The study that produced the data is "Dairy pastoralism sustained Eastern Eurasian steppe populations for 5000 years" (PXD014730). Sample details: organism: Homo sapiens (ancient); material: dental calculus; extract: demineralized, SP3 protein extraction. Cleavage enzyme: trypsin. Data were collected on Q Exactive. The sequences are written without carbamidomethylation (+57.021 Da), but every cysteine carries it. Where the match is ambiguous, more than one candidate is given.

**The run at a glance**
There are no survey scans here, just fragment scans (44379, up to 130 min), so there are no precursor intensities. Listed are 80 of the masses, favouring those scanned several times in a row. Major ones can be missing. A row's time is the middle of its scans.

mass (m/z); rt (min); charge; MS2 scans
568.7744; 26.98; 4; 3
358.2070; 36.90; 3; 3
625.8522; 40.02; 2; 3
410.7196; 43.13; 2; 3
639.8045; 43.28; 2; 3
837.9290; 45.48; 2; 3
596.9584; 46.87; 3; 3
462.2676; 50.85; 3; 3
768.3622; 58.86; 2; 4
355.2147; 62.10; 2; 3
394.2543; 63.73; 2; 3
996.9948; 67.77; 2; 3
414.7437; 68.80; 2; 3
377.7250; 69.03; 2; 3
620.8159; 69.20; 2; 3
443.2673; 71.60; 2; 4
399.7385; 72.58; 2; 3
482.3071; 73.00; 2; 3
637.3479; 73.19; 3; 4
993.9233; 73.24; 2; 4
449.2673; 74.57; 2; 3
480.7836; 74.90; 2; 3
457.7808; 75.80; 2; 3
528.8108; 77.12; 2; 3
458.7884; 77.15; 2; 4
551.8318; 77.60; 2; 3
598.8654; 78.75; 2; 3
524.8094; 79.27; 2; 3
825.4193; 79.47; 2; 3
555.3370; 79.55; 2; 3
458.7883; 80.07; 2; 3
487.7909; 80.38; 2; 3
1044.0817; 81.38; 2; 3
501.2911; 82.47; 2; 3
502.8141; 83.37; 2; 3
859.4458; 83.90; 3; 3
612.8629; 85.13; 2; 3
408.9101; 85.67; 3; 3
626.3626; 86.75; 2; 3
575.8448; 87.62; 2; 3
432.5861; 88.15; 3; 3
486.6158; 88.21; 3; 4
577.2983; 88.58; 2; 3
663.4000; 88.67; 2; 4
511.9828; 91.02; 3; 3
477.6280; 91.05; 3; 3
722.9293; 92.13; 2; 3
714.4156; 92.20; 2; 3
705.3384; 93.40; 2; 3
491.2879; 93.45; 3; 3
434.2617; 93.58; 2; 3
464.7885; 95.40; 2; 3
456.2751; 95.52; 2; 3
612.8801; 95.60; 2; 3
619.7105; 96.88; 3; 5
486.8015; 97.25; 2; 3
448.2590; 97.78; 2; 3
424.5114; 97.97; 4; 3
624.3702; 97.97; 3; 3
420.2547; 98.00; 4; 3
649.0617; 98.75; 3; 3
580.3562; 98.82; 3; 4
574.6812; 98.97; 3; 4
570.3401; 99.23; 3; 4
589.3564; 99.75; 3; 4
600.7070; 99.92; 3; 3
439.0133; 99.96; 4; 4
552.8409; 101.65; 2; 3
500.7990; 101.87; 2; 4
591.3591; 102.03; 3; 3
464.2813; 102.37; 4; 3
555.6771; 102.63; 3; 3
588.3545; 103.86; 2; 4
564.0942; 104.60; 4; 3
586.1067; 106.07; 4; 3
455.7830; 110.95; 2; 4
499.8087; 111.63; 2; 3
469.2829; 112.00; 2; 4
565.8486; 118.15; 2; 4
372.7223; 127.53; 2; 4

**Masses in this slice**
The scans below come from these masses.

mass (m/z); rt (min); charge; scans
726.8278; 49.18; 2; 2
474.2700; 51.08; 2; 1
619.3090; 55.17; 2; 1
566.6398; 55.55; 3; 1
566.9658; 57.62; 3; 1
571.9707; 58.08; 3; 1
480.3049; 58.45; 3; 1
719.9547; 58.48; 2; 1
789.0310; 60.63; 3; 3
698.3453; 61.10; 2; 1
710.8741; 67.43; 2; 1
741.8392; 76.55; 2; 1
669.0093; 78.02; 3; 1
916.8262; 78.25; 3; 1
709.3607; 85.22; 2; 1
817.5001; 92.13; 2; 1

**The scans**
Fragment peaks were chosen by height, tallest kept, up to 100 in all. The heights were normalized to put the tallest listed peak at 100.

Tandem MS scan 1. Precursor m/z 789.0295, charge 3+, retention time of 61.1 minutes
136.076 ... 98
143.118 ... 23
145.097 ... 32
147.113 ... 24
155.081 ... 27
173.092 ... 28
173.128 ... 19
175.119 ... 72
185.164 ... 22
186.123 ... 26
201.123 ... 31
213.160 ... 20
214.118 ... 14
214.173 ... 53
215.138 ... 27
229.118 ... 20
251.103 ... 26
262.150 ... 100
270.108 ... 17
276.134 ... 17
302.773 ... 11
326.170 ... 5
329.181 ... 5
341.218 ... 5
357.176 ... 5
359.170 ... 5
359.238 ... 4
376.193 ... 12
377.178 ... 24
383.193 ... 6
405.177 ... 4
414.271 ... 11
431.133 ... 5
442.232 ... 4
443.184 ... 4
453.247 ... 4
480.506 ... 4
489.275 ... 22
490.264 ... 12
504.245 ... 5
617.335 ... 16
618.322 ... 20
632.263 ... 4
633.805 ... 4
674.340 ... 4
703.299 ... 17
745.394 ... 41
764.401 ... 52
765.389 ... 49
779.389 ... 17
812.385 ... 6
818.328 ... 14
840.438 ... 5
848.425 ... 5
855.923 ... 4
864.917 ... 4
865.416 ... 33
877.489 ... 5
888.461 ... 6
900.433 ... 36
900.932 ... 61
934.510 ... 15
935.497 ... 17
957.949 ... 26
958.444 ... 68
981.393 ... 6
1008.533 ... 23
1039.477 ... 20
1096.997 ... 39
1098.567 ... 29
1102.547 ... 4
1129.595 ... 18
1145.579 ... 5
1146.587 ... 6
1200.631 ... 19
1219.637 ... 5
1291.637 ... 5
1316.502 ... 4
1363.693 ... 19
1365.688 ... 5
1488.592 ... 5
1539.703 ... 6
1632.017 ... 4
Annotated peaks: 136.076 (Imm-Y), 145.097 (a2), 155.081 (b2-H2O), 173.092 (b2), 175.119 (y1), 201.123 (int. IN(deam)-CO), 229.118 (int. IN(deam)), 262.150 (y2), 270.108 (b3-H2O), 276.134 (int. FQ), 357.176 (int. QIN(deam)), 359.170 (y3-H2O), 377.178 (y3), 383.193 (y6²⁺), 490.264 (y4), 504.245 (int. FQIN(deam)), 618.322 (y5), 765.389 (y6), 779.389 (y13²⁺), 865.416 (y15²⁺), 900.932 (y16²⁺), 935.497 (y8), 957.949 (y17²⁺), 1039.477 (y18²⁺), 1096.997 (y19²⁺), 1098.567 (y9)
Putative peptide: ATN(deam)YNAGDRSTDYGIFQIN(deam)SR (50%) / ATN(deam)YNAGDRSTDYGIFQ(deam)INSR (25%) / ATN(deam)YN(deam)AGDRSTDYGIFQINSR (15%) / ATNYN(deam)AGDRSTDYGIFQIN(deam)SR (5%)
The fragments leave the site open.

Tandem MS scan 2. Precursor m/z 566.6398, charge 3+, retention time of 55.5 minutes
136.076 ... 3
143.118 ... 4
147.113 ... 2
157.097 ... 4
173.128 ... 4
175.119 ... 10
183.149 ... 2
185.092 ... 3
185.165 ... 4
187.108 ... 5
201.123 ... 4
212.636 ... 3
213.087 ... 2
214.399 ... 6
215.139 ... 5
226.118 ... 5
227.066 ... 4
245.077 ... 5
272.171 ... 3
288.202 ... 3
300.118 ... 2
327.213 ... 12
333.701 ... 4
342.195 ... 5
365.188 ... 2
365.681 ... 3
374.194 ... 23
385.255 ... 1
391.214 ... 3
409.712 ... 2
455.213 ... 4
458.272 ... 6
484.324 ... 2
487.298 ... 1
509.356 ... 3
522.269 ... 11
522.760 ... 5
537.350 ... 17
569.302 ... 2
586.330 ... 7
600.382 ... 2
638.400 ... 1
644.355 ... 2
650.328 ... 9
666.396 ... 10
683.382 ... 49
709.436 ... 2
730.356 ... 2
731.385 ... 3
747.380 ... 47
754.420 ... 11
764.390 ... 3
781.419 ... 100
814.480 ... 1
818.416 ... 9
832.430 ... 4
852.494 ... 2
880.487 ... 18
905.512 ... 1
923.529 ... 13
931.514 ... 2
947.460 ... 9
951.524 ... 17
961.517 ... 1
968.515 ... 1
Annotated peaks: 175.119 (y1), 212.636 (b4²⁺), 226.118 (int. PQ), 227.066 (int. ED-H2O), 245.077 (int. ED), 288.202 (y2), 327.213 (b3), 333.701 (b6²⁺), 342.195 (y6-CH4SO²⁺), 365.188 (y6-H2O²⁺), 365.681 (y6-NH3²⁺), 374.194 (y6²⁺), 391.214 (b7²⁺), 409.712 (y7²⁺), 455.213 (int. PLED), 458.272 (y4-CH4SO), 509.356 (a5), 522.269 (y4), 537.350 (b5), 586.330 (y5-CH4SO), 638.400 (a6), 650.328 (y5), 666.396 (b6), 683.382 (y6-CH4SO), 730.356 (y6-NH3), 747.380 (y6), 754.420 (y7-CH4SO), 764.390 (b7-NH3), 781.419 (b7), 818.416 (y7), 852.494 (a8), 880.487 (b8), 923.529 (a9), 951.524 (b9), 968.515 (y9-CH4SO)
Putative peptide: RGLPLEDVAPQSM(ox)LR (99%)

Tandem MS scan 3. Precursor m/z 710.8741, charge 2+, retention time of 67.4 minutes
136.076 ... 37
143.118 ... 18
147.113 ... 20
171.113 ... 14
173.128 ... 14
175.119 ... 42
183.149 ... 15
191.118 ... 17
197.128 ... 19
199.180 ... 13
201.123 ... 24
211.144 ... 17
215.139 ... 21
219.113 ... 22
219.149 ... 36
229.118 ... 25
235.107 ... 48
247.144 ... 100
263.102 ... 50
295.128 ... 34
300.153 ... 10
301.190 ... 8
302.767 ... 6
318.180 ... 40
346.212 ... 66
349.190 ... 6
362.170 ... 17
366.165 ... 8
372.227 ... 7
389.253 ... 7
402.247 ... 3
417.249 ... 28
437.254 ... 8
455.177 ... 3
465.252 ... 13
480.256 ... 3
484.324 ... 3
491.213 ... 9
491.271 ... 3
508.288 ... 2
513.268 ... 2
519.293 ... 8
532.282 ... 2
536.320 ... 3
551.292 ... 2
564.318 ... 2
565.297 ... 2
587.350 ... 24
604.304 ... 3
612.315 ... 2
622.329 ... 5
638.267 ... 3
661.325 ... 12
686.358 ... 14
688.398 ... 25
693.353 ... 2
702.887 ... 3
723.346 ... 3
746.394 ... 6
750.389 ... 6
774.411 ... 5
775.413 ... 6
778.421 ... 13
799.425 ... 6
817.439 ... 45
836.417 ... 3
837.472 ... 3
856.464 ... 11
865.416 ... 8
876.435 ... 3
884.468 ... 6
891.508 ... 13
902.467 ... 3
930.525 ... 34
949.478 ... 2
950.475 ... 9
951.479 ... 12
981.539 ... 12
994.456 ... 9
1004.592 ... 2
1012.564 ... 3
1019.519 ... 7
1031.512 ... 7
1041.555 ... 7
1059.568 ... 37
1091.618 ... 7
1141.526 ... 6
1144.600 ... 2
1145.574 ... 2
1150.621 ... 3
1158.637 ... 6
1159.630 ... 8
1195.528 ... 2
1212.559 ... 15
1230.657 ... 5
Annotated peaks: 175.119 (y1), 235.107 (a2), 263.102 (b2), 300.153 (int. TPT), 362.170 (b3), 372.227 (y3-NH3), 389.253 (y3), 491.213 (b4), 587.350 (y5), 688.398 (y6), 799.425 (y7-H2O), 817.439 (y7), 930.525 (y8), 1041.555 (y9-H2O), 1059.568 (y9), 1145.574 (b10), 1158.637 (y10)
Putative peptide: DFVEIETPTLTR (99%)

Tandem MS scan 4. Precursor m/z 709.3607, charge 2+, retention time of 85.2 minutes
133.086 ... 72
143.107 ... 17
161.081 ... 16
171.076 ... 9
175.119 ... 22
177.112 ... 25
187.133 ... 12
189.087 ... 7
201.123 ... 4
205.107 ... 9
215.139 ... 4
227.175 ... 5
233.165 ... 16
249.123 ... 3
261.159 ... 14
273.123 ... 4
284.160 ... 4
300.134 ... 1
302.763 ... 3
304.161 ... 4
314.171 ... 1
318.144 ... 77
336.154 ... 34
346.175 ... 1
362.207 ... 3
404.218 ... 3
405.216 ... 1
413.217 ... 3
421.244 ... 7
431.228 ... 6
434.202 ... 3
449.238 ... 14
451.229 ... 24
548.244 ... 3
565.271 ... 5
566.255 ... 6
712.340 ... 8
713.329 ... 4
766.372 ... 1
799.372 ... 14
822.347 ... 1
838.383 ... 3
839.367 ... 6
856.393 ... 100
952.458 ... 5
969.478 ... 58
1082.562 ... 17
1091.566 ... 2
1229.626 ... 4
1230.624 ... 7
Annotated peaks: 171.076 (b2-H2O), 175.119 (y1), 189.087 (b2), 227.175 (int. LL), 233.165 (int. FL-CO), 249.123 (int. TF), 261.159 (int. FL), 304.161 (y2), 318.144 (b3-H2O), 336.154 (b3), 362.207 (int. TFL), 405.216 (int. LGSF), 421.244 (a4), 431.228 (b4-H2O), 434.202 (y3-NH3), 449.238 (b4), 451.229 (y3), 548.244 (y4-NH3), 565.271 (y4), 712.340 (y5), 799.372 (y6), 838.383 (y7-H2O), 839.367 (y7-NH3), 856.393 (y7), 952.458 (y8-NH3), 969.478 (y8), 1082.562 (y9), 1229.626 (y10), 1230.624 (y10 13C)
Putative peptide: STFLLGSFNFER (99%)

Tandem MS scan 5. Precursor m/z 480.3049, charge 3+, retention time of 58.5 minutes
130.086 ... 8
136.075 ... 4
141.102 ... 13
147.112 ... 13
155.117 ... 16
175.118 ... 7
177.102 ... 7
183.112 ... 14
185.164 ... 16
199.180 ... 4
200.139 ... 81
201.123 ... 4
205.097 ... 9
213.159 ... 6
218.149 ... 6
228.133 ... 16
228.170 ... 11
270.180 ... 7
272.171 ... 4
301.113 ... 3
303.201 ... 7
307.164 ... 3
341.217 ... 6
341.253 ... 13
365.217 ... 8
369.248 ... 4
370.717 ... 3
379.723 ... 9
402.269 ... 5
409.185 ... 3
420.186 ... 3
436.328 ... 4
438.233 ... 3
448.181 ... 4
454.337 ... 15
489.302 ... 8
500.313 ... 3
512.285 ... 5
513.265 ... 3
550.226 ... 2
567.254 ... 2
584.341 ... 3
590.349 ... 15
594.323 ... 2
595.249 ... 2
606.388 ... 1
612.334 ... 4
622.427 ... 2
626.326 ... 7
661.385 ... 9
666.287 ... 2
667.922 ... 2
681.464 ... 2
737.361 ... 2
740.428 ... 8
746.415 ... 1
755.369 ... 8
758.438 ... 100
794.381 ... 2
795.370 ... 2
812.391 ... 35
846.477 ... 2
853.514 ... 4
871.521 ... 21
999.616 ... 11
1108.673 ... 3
Annotated peaks: 130.086 (y1-NH3), 147.112 (y1), 185.164 (int. IV-CO), 200.139 (a2), 213.159 (int. IV), 228.133 (b2), 228.170 (y2-H2O), 303.201 (y3), 341.217 (b3), 341.253 (int. IVK), 370.717 (y8-H2O²⁺), 379.723 (y8²⁺), 402.269 (y4), 454.337 (int. IIVK), 489.302 (y5), 500.313 (y10²⁺), 513.265 (int. PATSVG), 590.349 (y6), 606.388 (y12²⁺), 661.385 (y7), 681.464 (b6), 740.428 (y8-H2O), 758.438 (y8), 853.514 (y9-H2O), 871.521 (y9), 999.616 (y10)
Putative peptide: NIIVKIPATSVGVK (99%)

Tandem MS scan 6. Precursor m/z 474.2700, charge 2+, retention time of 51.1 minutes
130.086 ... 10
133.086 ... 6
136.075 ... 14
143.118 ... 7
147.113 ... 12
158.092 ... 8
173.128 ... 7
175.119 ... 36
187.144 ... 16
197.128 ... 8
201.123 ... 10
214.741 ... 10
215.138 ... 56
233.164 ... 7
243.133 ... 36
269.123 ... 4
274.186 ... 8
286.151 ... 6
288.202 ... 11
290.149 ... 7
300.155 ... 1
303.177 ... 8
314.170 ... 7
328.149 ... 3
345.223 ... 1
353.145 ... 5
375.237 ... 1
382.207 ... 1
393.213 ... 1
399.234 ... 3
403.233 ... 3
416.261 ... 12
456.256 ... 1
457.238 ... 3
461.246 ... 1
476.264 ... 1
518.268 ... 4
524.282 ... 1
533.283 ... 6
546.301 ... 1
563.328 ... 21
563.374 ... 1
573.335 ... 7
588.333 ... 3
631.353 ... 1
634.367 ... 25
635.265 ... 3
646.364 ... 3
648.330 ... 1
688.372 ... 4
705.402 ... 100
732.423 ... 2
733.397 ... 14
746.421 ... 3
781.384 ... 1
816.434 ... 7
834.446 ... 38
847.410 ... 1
Annotated peaks: 158.092 (y1-NH3), 175.119 (y1), 215.138 (a2), 243.133 (b2), 286.151 (y2-NH3), 290.149 (int. AAF), 303.177 (y2), 314.170 (b3), 399.234 (y3-NH3), 403.233 (int. AAFL), 416.261 (y3), 546.301 (y4-NH3), 563.328 (y4), 634.367 (y5), 688.372 (y6-NH3), 705.402 (y6), 816.434 (y7-H2O), 834.446 (y7)
Putative peptide: LEAAFLQR (99%)

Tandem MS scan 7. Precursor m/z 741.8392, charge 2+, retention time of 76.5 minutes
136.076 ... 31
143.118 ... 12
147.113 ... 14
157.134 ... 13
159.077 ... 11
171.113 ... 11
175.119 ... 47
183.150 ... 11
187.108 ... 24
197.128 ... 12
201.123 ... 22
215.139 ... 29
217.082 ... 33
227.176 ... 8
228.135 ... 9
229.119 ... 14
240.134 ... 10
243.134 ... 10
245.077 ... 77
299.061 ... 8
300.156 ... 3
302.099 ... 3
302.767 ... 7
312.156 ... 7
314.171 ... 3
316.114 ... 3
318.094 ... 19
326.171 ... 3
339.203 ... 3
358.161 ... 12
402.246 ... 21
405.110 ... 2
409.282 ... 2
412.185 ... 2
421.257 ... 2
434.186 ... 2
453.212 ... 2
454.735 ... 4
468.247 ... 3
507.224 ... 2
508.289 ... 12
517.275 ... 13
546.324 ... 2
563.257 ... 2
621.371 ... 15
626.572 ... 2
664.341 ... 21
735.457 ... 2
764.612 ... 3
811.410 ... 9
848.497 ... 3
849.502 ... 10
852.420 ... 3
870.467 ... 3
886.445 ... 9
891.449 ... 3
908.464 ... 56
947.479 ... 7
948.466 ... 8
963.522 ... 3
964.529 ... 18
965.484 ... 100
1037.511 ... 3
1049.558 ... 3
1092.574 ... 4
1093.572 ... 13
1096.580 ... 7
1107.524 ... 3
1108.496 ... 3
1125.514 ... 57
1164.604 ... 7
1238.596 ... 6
Annotated peaks: 175.119 (y1), 201.123 (int. DL-CO), 215.139 (int. EL-CO), 217.082 (a2), 228.135 (int. LN), 229.119 (int. DL), 243.134 (int. EL), 245.077 (b2), 358.161 (b3), 402.246 (y3), 454.735 (y7²⁺), 507.224 (int. PFFD), 517.275 (y4), 563.257 (y9²⁺), 664.341 (y5), 811.410 (y6), 908.464 (y7), 947.479 (y8-H2O), 948.466 (y8-NH3), 965.484 (y8), 1108.496 (y9-NH3), 1125.514 (y9), 1238.596 (y10)
Putative peptide: DELCGPFFDLNR (99%)

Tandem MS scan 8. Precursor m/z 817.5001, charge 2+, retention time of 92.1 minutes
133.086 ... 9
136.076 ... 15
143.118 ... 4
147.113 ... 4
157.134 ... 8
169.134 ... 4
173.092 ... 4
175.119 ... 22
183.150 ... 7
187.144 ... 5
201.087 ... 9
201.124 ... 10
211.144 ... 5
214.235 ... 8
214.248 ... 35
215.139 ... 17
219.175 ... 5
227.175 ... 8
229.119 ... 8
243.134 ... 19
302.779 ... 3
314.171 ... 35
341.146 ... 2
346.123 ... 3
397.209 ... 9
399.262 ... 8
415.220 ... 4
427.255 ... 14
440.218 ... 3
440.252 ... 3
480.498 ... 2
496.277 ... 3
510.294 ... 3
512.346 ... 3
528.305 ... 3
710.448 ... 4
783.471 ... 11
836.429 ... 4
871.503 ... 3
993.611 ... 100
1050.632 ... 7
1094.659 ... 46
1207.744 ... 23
Annotated peaks: 173.092 (int. EA-CO), 175.119 (y1), 183.150 (int. PL-CO), 201.087 (int. EA), 211.144 (int. PL), 215.139 (a2), 227.175 (int. LL), 243.134 (b2), 314.171 (b3), 397.209 (int. PEAV), 399.262 (a4), 427.255 (b4), 496.277 (int. PEAVV), 783.471 (y7), 993.611 (y9), 1094.659 (y10), 1207.744 (y11)
Putative peptide: LEALLTPLPEAVVLR (99%)

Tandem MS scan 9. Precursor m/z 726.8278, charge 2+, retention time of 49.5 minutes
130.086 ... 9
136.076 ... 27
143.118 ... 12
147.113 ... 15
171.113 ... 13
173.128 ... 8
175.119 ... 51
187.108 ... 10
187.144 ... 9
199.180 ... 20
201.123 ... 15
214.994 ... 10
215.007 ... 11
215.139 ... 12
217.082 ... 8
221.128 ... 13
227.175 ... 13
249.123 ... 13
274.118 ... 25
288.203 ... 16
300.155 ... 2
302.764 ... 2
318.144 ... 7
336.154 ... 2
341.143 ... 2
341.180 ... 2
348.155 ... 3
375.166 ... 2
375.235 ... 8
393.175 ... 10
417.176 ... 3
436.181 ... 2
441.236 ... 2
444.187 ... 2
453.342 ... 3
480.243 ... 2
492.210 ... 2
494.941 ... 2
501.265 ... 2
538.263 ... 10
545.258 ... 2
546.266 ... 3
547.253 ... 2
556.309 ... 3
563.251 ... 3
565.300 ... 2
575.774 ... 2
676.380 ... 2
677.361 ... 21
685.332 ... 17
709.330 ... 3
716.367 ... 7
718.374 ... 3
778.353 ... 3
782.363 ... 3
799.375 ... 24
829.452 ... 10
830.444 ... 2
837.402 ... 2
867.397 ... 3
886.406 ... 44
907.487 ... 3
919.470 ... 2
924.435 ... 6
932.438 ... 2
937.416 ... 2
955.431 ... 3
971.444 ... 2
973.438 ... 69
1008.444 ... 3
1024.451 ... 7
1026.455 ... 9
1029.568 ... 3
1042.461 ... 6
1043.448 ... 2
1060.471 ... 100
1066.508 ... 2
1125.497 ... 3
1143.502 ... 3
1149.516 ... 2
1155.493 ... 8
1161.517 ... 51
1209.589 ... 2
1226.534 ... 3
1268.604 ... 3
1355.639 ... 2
Annotated peaks: 173.128 (int. SI-CO), 175.119 (y1), 201.123 (int. SI), 221.128 (int. FT-CO), 249.123 (int. FT), 274.118 (b3-H2O), 288.203 (y2), 318.144 (int. SFT-H2O), 336.154 (int. SFT), 375.166 (b4-H2O), 375.235 (y3), 393.175 (b4), 436.181 (int. SSNF), 538.263 (y4), 685.332 (y5), 799.375 (y6), 886.406 (y7), 955.431 (y8-H2O), 973.438 (y8), 1042.461 (y9-H2O), 1043.448 (y9-NH3), 1060.471 (y9), 1143.502 (y10-H2O), 1161.517 (y10)
Putative peptide: GSFTSSSNFM(diox)SIR (90%)

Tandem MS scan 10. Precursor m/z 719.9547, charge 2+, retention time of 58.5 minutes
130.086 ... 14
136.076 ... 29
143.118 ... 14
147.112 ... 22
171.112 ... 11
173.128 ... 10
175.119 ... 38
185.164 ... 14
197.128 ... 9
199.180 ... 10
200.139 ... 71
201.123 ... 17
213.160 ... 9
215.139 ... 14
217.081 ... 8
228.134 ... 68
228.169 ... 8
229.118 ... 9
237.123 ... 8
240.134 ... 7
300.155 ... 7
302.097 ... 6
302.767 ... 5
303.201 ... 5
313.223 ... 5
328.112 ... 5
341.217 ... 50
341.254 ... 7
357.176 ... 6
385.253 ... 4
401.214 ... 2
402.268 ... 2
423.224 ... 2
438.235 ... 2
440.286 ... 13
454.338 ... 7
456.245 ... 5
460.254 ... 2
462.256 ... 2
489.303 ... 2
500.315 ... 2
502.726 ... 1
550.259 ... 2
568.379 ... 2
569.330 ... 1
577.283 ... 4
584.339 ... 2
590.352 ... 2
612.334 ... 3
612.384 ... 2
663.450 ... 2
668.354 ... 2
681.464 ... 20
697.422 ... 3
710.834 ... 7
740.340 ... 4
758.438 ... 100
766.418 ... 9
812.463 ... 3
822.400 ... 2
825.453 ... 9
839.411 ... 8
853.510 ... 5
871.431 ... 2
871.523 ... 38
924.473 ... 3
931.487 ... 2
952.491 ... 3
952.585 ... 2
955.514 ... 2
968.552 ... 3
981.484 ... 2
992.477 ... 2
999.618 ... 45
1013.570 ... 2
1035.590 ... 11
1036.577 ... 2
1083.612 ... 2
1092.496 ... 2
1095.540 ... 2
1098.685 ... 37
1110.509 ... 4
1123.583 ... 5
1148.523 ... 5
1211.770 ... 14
The same neutral mass as scan 5, in a different charge state and at about the same time. Shared peaks include that scan's y3, y4, y5, y6, y8, y9, y10 and y10²⁺.
Annotated peaks: 130.086 (y1-NH3), 147.112 (y1), 185.164 (int. IV-CO), 200.139 (a2), 213.160 (int. IV), 228.134 (b2), 228.169 (y2-H2O), 303.201 (y3), 313.223 (a3), 341.217 (b3), 341.254 (int. IVK), 357.176 (int. PATS), 402.268 (y4), 440.286 (b4), 454.338 (int. IIVK), 456.245 (int. PATSV), 489.303 (y5), 500.315 (y10²⁺), 568.379 (b5), 590.352 (y6), 663.450 (b6-H2O), 681.464 (b6), 758.438 (y8), 853.510 (y9-H2O), 871.523 (y9), 999.618 (y10), 1098.685 (y11), 1211.770 (y12)
Putative peptide: NIIVKIPATSVGVK (99%)

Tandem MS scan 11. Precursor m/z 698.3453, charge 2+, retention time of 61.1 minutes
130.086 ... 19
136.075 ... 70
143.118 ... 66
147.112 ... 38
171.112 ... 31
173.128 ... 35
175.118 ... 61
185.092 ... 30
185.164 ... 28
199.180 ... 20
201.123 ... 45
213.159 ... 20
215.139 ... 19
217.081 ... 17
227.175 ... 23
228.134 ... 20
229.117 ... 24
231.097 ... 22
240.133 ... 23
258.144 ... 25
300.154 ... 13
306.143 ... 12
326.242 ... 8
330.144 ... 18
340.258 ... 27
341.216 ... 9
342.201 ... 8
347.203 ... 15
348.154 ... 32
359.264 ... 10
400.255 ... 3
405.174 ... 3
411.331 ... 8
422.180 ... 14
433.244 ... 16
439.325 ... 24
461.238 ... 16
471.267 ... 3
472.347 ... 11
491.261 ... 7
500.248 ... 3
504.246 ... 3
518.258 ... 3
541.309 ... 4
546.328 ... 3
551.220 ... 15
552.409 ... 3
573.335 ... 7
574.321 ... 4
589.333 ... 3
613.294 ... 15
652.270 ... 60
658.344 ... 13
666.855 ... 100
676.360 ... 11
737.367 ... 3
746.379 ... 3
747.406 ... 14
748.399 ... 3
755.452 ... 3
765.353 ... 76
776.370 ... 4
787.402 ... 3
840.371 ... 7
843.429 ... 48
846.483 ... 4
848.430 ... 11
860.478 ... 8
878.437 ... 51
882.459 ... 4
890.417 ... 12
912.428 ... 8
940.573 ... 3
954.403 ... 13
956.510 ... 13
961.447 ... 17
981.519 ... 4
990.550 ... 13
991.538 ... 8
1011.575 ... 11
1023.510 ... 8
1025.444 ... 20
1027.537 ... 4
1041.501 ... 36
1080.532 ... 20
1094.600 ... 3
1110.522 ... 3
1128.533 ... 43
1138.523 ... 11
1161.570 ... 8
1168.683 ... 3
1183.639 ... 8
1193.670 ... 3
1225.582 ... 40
Annotated peaks: 136.075 (Imm-Y), 143.118 (a2), 171.112 (b2), 175.118 (y1), 330.144 (int. PSY-H2O), 348.154 (int. PSY), 422.180 (y3), 461.238 (int. IPSY), 500.248 (b5-H2O), 518.258 (b5), 551.220 (y4), 574.321 (int. PSYLL), 613.294 (y10²⁺), 652.270 (y5), 765.353 (y6), 878.437 (y7), 956.510 (b9-H2O), 1041.501 (y8), 1110.522 (y9-H2O), 1128.533 (y9), 1225.582 (y10)
Putative peptide: GIPSYLLTESCR (90%)

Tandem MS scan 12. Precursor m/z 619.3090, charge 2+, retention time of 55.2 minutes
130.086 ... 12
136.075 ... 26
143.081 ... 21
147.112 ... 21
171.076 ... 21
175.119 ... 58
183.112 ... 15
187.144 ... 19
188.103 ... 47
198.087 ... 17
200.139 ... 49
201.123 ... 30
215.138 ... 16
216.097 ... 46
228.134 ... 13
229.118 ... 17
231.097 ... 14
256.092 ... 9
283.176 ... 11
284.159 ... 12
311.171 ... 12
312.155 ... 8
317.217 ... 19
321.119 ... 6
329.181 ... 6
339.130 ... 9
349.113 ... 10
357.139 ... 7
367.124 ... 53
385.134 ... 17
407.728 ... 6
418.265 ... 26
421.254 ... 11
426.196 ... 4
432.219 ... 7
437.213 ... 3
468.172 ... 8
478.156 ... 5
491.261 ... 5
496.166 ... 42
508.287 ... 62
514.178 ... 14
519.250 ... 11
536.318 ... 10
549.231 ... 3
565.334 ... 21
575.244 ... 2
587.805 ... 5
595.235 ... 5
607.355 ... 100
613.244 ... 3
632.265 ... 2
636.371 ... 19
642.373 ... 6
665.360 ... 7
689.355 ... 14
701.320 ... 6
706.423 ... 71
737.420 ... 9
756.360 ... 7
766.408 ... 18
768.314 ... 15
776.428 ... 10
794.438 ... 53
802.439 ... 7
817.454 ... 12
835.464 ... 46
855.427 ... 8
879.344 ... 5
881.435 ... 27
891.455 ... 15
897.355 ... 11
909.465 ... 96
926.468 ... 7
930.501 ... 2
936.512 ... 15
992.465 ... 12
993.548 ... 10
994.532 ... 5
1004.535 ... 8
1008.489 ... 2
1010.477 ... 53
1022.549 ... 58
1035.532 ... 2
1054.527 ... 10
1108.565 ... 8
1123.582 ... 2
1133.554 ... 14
Annotated peaks: 175.119 (y1), 200.139 (a2), 228.134 (b2), 329.181 (a3), 432.219 (y7-H2O²⁺), 536.318 (y4), 665.360 (y5), 766.408 (y6), 881.435 (y7), 992.465 (y8-H2O), 1010.477 (y8)
Putative peptide: NLEDTEFLTR (95%)
Probable co-eluting peptide: DQLRDQVAQLAVSGAER, charge 3, m/z 619.33; its peaks: 519.250 (y5), 689.355 (y7), 756.360 (b6), 802.439 (y8), 855.427 (b7), 926.468 (b8), 930.501 (y9), 1054.527 (b9)

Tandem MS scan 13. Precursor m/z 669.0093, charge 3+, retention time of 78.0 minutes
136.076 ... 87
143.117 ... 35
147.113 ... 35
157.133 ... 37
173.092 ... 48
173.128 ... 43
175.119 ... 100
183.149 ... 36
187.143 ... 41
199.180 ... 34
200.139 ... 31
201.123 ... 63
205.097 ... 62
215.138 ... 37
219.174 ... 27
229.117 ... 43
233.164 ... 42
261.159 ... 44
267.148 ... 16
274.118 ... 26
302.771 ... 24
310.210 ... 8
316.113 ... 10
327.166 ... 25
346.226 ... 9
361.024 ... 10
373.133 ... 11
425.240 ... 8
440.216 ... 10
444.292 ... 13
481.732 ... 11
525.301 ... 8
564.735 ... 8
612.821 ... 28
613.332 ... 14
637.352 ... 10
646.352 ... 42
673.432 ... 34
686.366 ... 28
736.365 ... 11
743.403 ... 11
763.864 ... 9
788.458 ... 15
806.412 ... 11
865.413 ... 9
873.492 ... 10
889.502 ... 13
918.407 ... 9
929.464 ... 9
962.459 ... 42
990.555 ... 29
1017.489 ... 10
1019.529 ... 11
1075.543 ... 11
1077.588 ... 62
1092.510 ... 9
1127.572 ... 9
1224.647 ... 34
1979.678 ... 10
Annotated peaks: 175.119 (y1), 205.097 (b2), 316.113 (int. AED), 373.133 (int. GAED), 444.292 (y4), 673.432 (y6), 686.366 (y12²⁺), 788.458 (y7), 889.502 (y8), 990.555 (y9), 1077.588 (y10), 1224.647 (y11)
Putative peptide: FGAEDLFFSTTDTKGVIR selected as M+1 (99%)

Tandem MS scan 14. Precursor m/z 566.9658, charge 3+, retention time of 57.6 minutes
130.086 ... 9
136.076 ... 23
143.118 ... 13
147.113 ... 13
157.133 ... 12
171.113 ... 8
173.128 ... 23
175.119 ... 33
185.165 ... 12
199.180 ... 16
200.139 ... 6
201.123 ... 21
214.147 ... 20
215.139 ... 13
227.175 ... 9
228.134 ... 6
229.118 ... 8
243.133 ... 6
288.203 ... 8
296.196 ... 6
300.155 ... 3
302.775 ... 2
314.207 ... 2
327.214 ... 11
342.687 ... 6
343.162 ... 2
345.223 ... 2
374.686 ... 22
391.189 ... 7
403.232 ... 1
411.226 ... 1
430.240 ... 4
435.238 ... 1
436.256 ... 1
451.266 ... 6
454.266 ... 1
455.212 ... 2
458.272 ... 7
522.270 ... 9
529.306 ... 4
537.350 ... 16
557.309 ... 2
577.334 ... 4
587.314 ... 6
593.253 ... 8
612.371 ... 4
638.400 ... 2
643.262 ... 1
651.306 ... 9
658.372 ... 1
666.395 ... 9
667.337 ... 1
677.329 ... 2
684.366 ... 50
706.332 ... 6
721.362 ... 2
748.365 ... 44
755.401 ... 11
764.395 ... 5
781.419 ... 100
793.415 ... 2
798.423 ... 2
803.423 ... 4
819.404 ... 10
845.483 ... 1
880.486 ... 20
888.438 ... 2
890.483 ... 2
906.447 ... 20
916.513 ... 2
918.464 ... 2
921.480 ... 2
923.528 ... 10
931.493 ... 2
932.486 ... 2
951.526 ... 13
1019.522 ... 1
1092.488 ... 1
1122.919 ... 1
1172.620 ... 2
Relative to scan 2, the neutral mass is about 0.98 Da heavier. The peaks in common include scan 2's b5, b6, b7, b8, b9, y1, y2 and y4. Moved by the same mass, divided by the ion's charge: that scan's y5 to 651.306, y6 to 748.365, y6²⁺ to 374.686, y7 to 819.404.
Annotated peaks: 143.118 (int. GL-CO), 171.113 (int. GL), 175.119 (y1), 215.139 (int. LE-CO), 243.133 (int. LE), 288.203 (y2), 327.214 (b3), 342.687 (y6-CH4SO²⁺), 374.686 (y6²⁺), 435.238 (y3), 455.212 (int. PLED), 458.272 (y4-CH4SO), 522.270 (y4), 537.350 (b5), 587.314 (y5-CH4SO), 638.400 (a6), 651.306 (y5), 666.395 (b6), 684.366 (y6-CH4SO), 748.365 (y6), 755.401 (y7-CH4SO), 764.395 (b7-NH3), 781.419 (b7), 819.404 (y7), 880.486 (b8), 918.464 (y8), 923.528 (a9), 951.526 (b9)
Putative peptide: RGLPLEDVAPQ(deam)SM(ox)LR (99%)

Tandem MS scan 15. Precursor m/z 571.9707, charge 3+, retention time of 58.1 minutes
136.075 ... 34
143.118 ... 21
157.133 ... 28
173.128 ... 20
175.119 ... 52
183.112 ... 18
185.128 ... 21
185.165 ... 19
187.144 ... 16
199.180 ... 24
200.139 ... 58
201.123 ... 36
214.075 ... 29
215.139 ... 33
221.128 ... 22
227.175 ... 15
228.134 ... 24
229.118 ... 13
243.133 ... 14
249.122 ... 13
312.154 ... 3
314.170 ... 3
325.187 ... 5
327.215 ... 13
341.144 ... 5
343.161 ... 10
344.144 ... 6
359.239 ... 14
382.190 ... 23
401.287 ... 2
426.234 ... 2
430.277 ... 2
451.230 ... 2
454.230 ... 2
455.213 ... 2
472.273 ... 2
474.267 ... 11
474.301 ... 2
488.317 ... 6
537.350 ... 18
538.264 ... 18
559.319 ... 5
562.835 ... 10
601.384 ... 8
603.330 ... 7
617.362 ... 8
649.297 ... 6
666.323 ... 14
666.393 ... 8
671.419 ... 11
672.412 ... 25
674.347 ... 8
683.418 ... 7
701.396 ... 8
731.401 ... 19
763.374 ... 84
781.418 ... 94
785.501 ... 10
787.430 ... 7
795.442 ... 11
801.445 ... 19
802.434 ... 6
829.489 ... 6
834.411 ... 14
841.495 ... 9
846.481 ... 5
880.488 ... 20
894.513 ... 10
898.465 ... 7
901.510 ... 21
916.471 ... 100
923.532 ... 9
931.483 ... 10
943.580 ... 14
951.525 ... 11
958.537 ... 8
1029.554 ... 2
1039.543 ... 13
Relative to scan 2, this peptide measures about 15.99 Da heavier. The peaks in common include that scan's b3, b5, b6, b7, b8, b9 and y1. Moved by the same mass, divided by the ion's charge: scan 2's y4 to 538.264, y5 to 666.323, y6 to 763.374, y6²⁺ to 382.190, y7 to 834.411.
Annotated peaks: 175.119 (y1), 325.187 (b6-NH3²⁺), 327.215 (b3), 344.144 (int. EDV), 382.190 (y6²⁺), 451.230 (y3), 455.213 (int. PLED), 537.350 (b5), 538.264 (y4), 649.297 (y5-NH3), 666.323 (y5), 666.393 (b6), 763.374 (y6), 781.418 (b7), 834.411 (y7), 880.488 (b8), 923.532 (a9), 951.525 (b9)
Putative peptide: RGLPLEDVAPQSM(diox)LR (90%)

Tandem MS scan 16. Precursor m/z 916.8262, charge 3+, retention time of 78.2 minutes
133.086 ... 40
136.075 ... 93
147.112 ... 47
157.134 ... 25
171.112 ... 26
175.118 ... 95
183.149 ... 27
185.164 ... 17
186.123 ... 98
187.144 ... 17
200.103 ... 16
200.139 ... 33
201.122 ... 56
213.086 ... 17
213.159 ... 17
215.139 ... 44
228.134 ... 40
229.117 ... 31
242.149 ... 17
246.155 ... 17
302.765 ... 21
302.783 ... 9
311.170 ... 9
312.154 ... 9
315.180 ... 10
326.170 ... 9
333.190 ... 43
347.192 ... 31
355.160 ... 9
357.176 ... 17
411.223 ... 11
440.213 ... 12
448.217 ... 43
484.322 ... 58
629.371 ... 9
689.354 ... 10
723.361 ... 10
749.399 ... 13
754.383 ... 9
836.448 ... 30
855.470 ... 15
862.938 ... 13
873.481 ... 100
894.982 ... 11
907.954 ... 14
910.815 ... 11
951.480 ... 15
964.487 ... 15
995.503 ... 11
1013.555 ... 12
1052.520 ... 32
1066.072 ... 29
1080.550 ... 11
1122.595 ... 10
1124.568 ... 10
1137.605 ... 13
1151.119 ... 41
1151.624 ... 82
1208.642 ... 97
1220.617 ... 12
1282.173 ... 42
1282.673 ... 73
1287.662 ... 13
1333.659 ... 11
Annotated peaks: 147.112 (y1), 186.123 (b2), 242.149 (int. GLA), 315.180 (b3-H2O), 333.190 (b3), 347.192 (y3), 357.176 (int. DGLA), 448.217 (b4), 689.354 (b7), 723.361 (y6), 754.383 (y14²⁺), 836.448 (y7), 910.815 (p-H2O³⁺), 951.480 (y8), 1013.555 (b20²⁺), 1052.520 (y9), 1066.072 (y20²⁺), 1137.605 (b22²⁺), 1151.119 (y22²⁺), 1151.624 (y22²⁺ 13C), 1208.642 (y23²⁺), 1282.173 (y24²⁺), 1282.673 (y24²⁺ 13C)
Putative peptide: GKFDGLAVRVPTPTGSLTDLTFQAEK (99%)

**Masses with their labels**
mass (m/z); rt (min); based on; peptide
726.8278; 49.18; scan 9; GSFTSSSNFM(diox)SIR
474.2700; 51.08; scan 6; LEAAFLQR
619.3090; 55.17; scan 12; NLEDTEFLTR
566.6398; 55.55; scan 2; RGLPLEDVAPQSM(ox)LR
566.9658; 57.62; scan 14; RGLPLEDVAPQ(deam)SM(ox)LR
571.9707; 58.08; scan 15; RGLPLEDVAPQSM(diox)LR
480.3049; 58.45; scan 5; NIIVKIPATSVGVK
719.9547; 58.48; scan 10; NIIVKIPATSVGVK
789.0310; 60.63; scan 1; ATN(deam)YNAGDRSTDYGIFQIN(deam)SR (site uncertain)
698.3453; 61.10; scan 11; GIPSYLLTESCR
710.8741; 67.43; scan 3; DFVEIETPTLTR
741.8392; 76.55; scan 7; DELCGPFFDLNR
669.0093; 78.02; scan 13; FGAEDLFFSTTDTKGVIR selected as M+1
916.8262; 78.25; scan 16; GKFDGLAVRVPTPTGSLTDLTFQAEK
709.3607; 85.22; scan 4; STFLLGSFNFER
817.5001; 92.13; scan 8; LEALLTPLPEAVVLR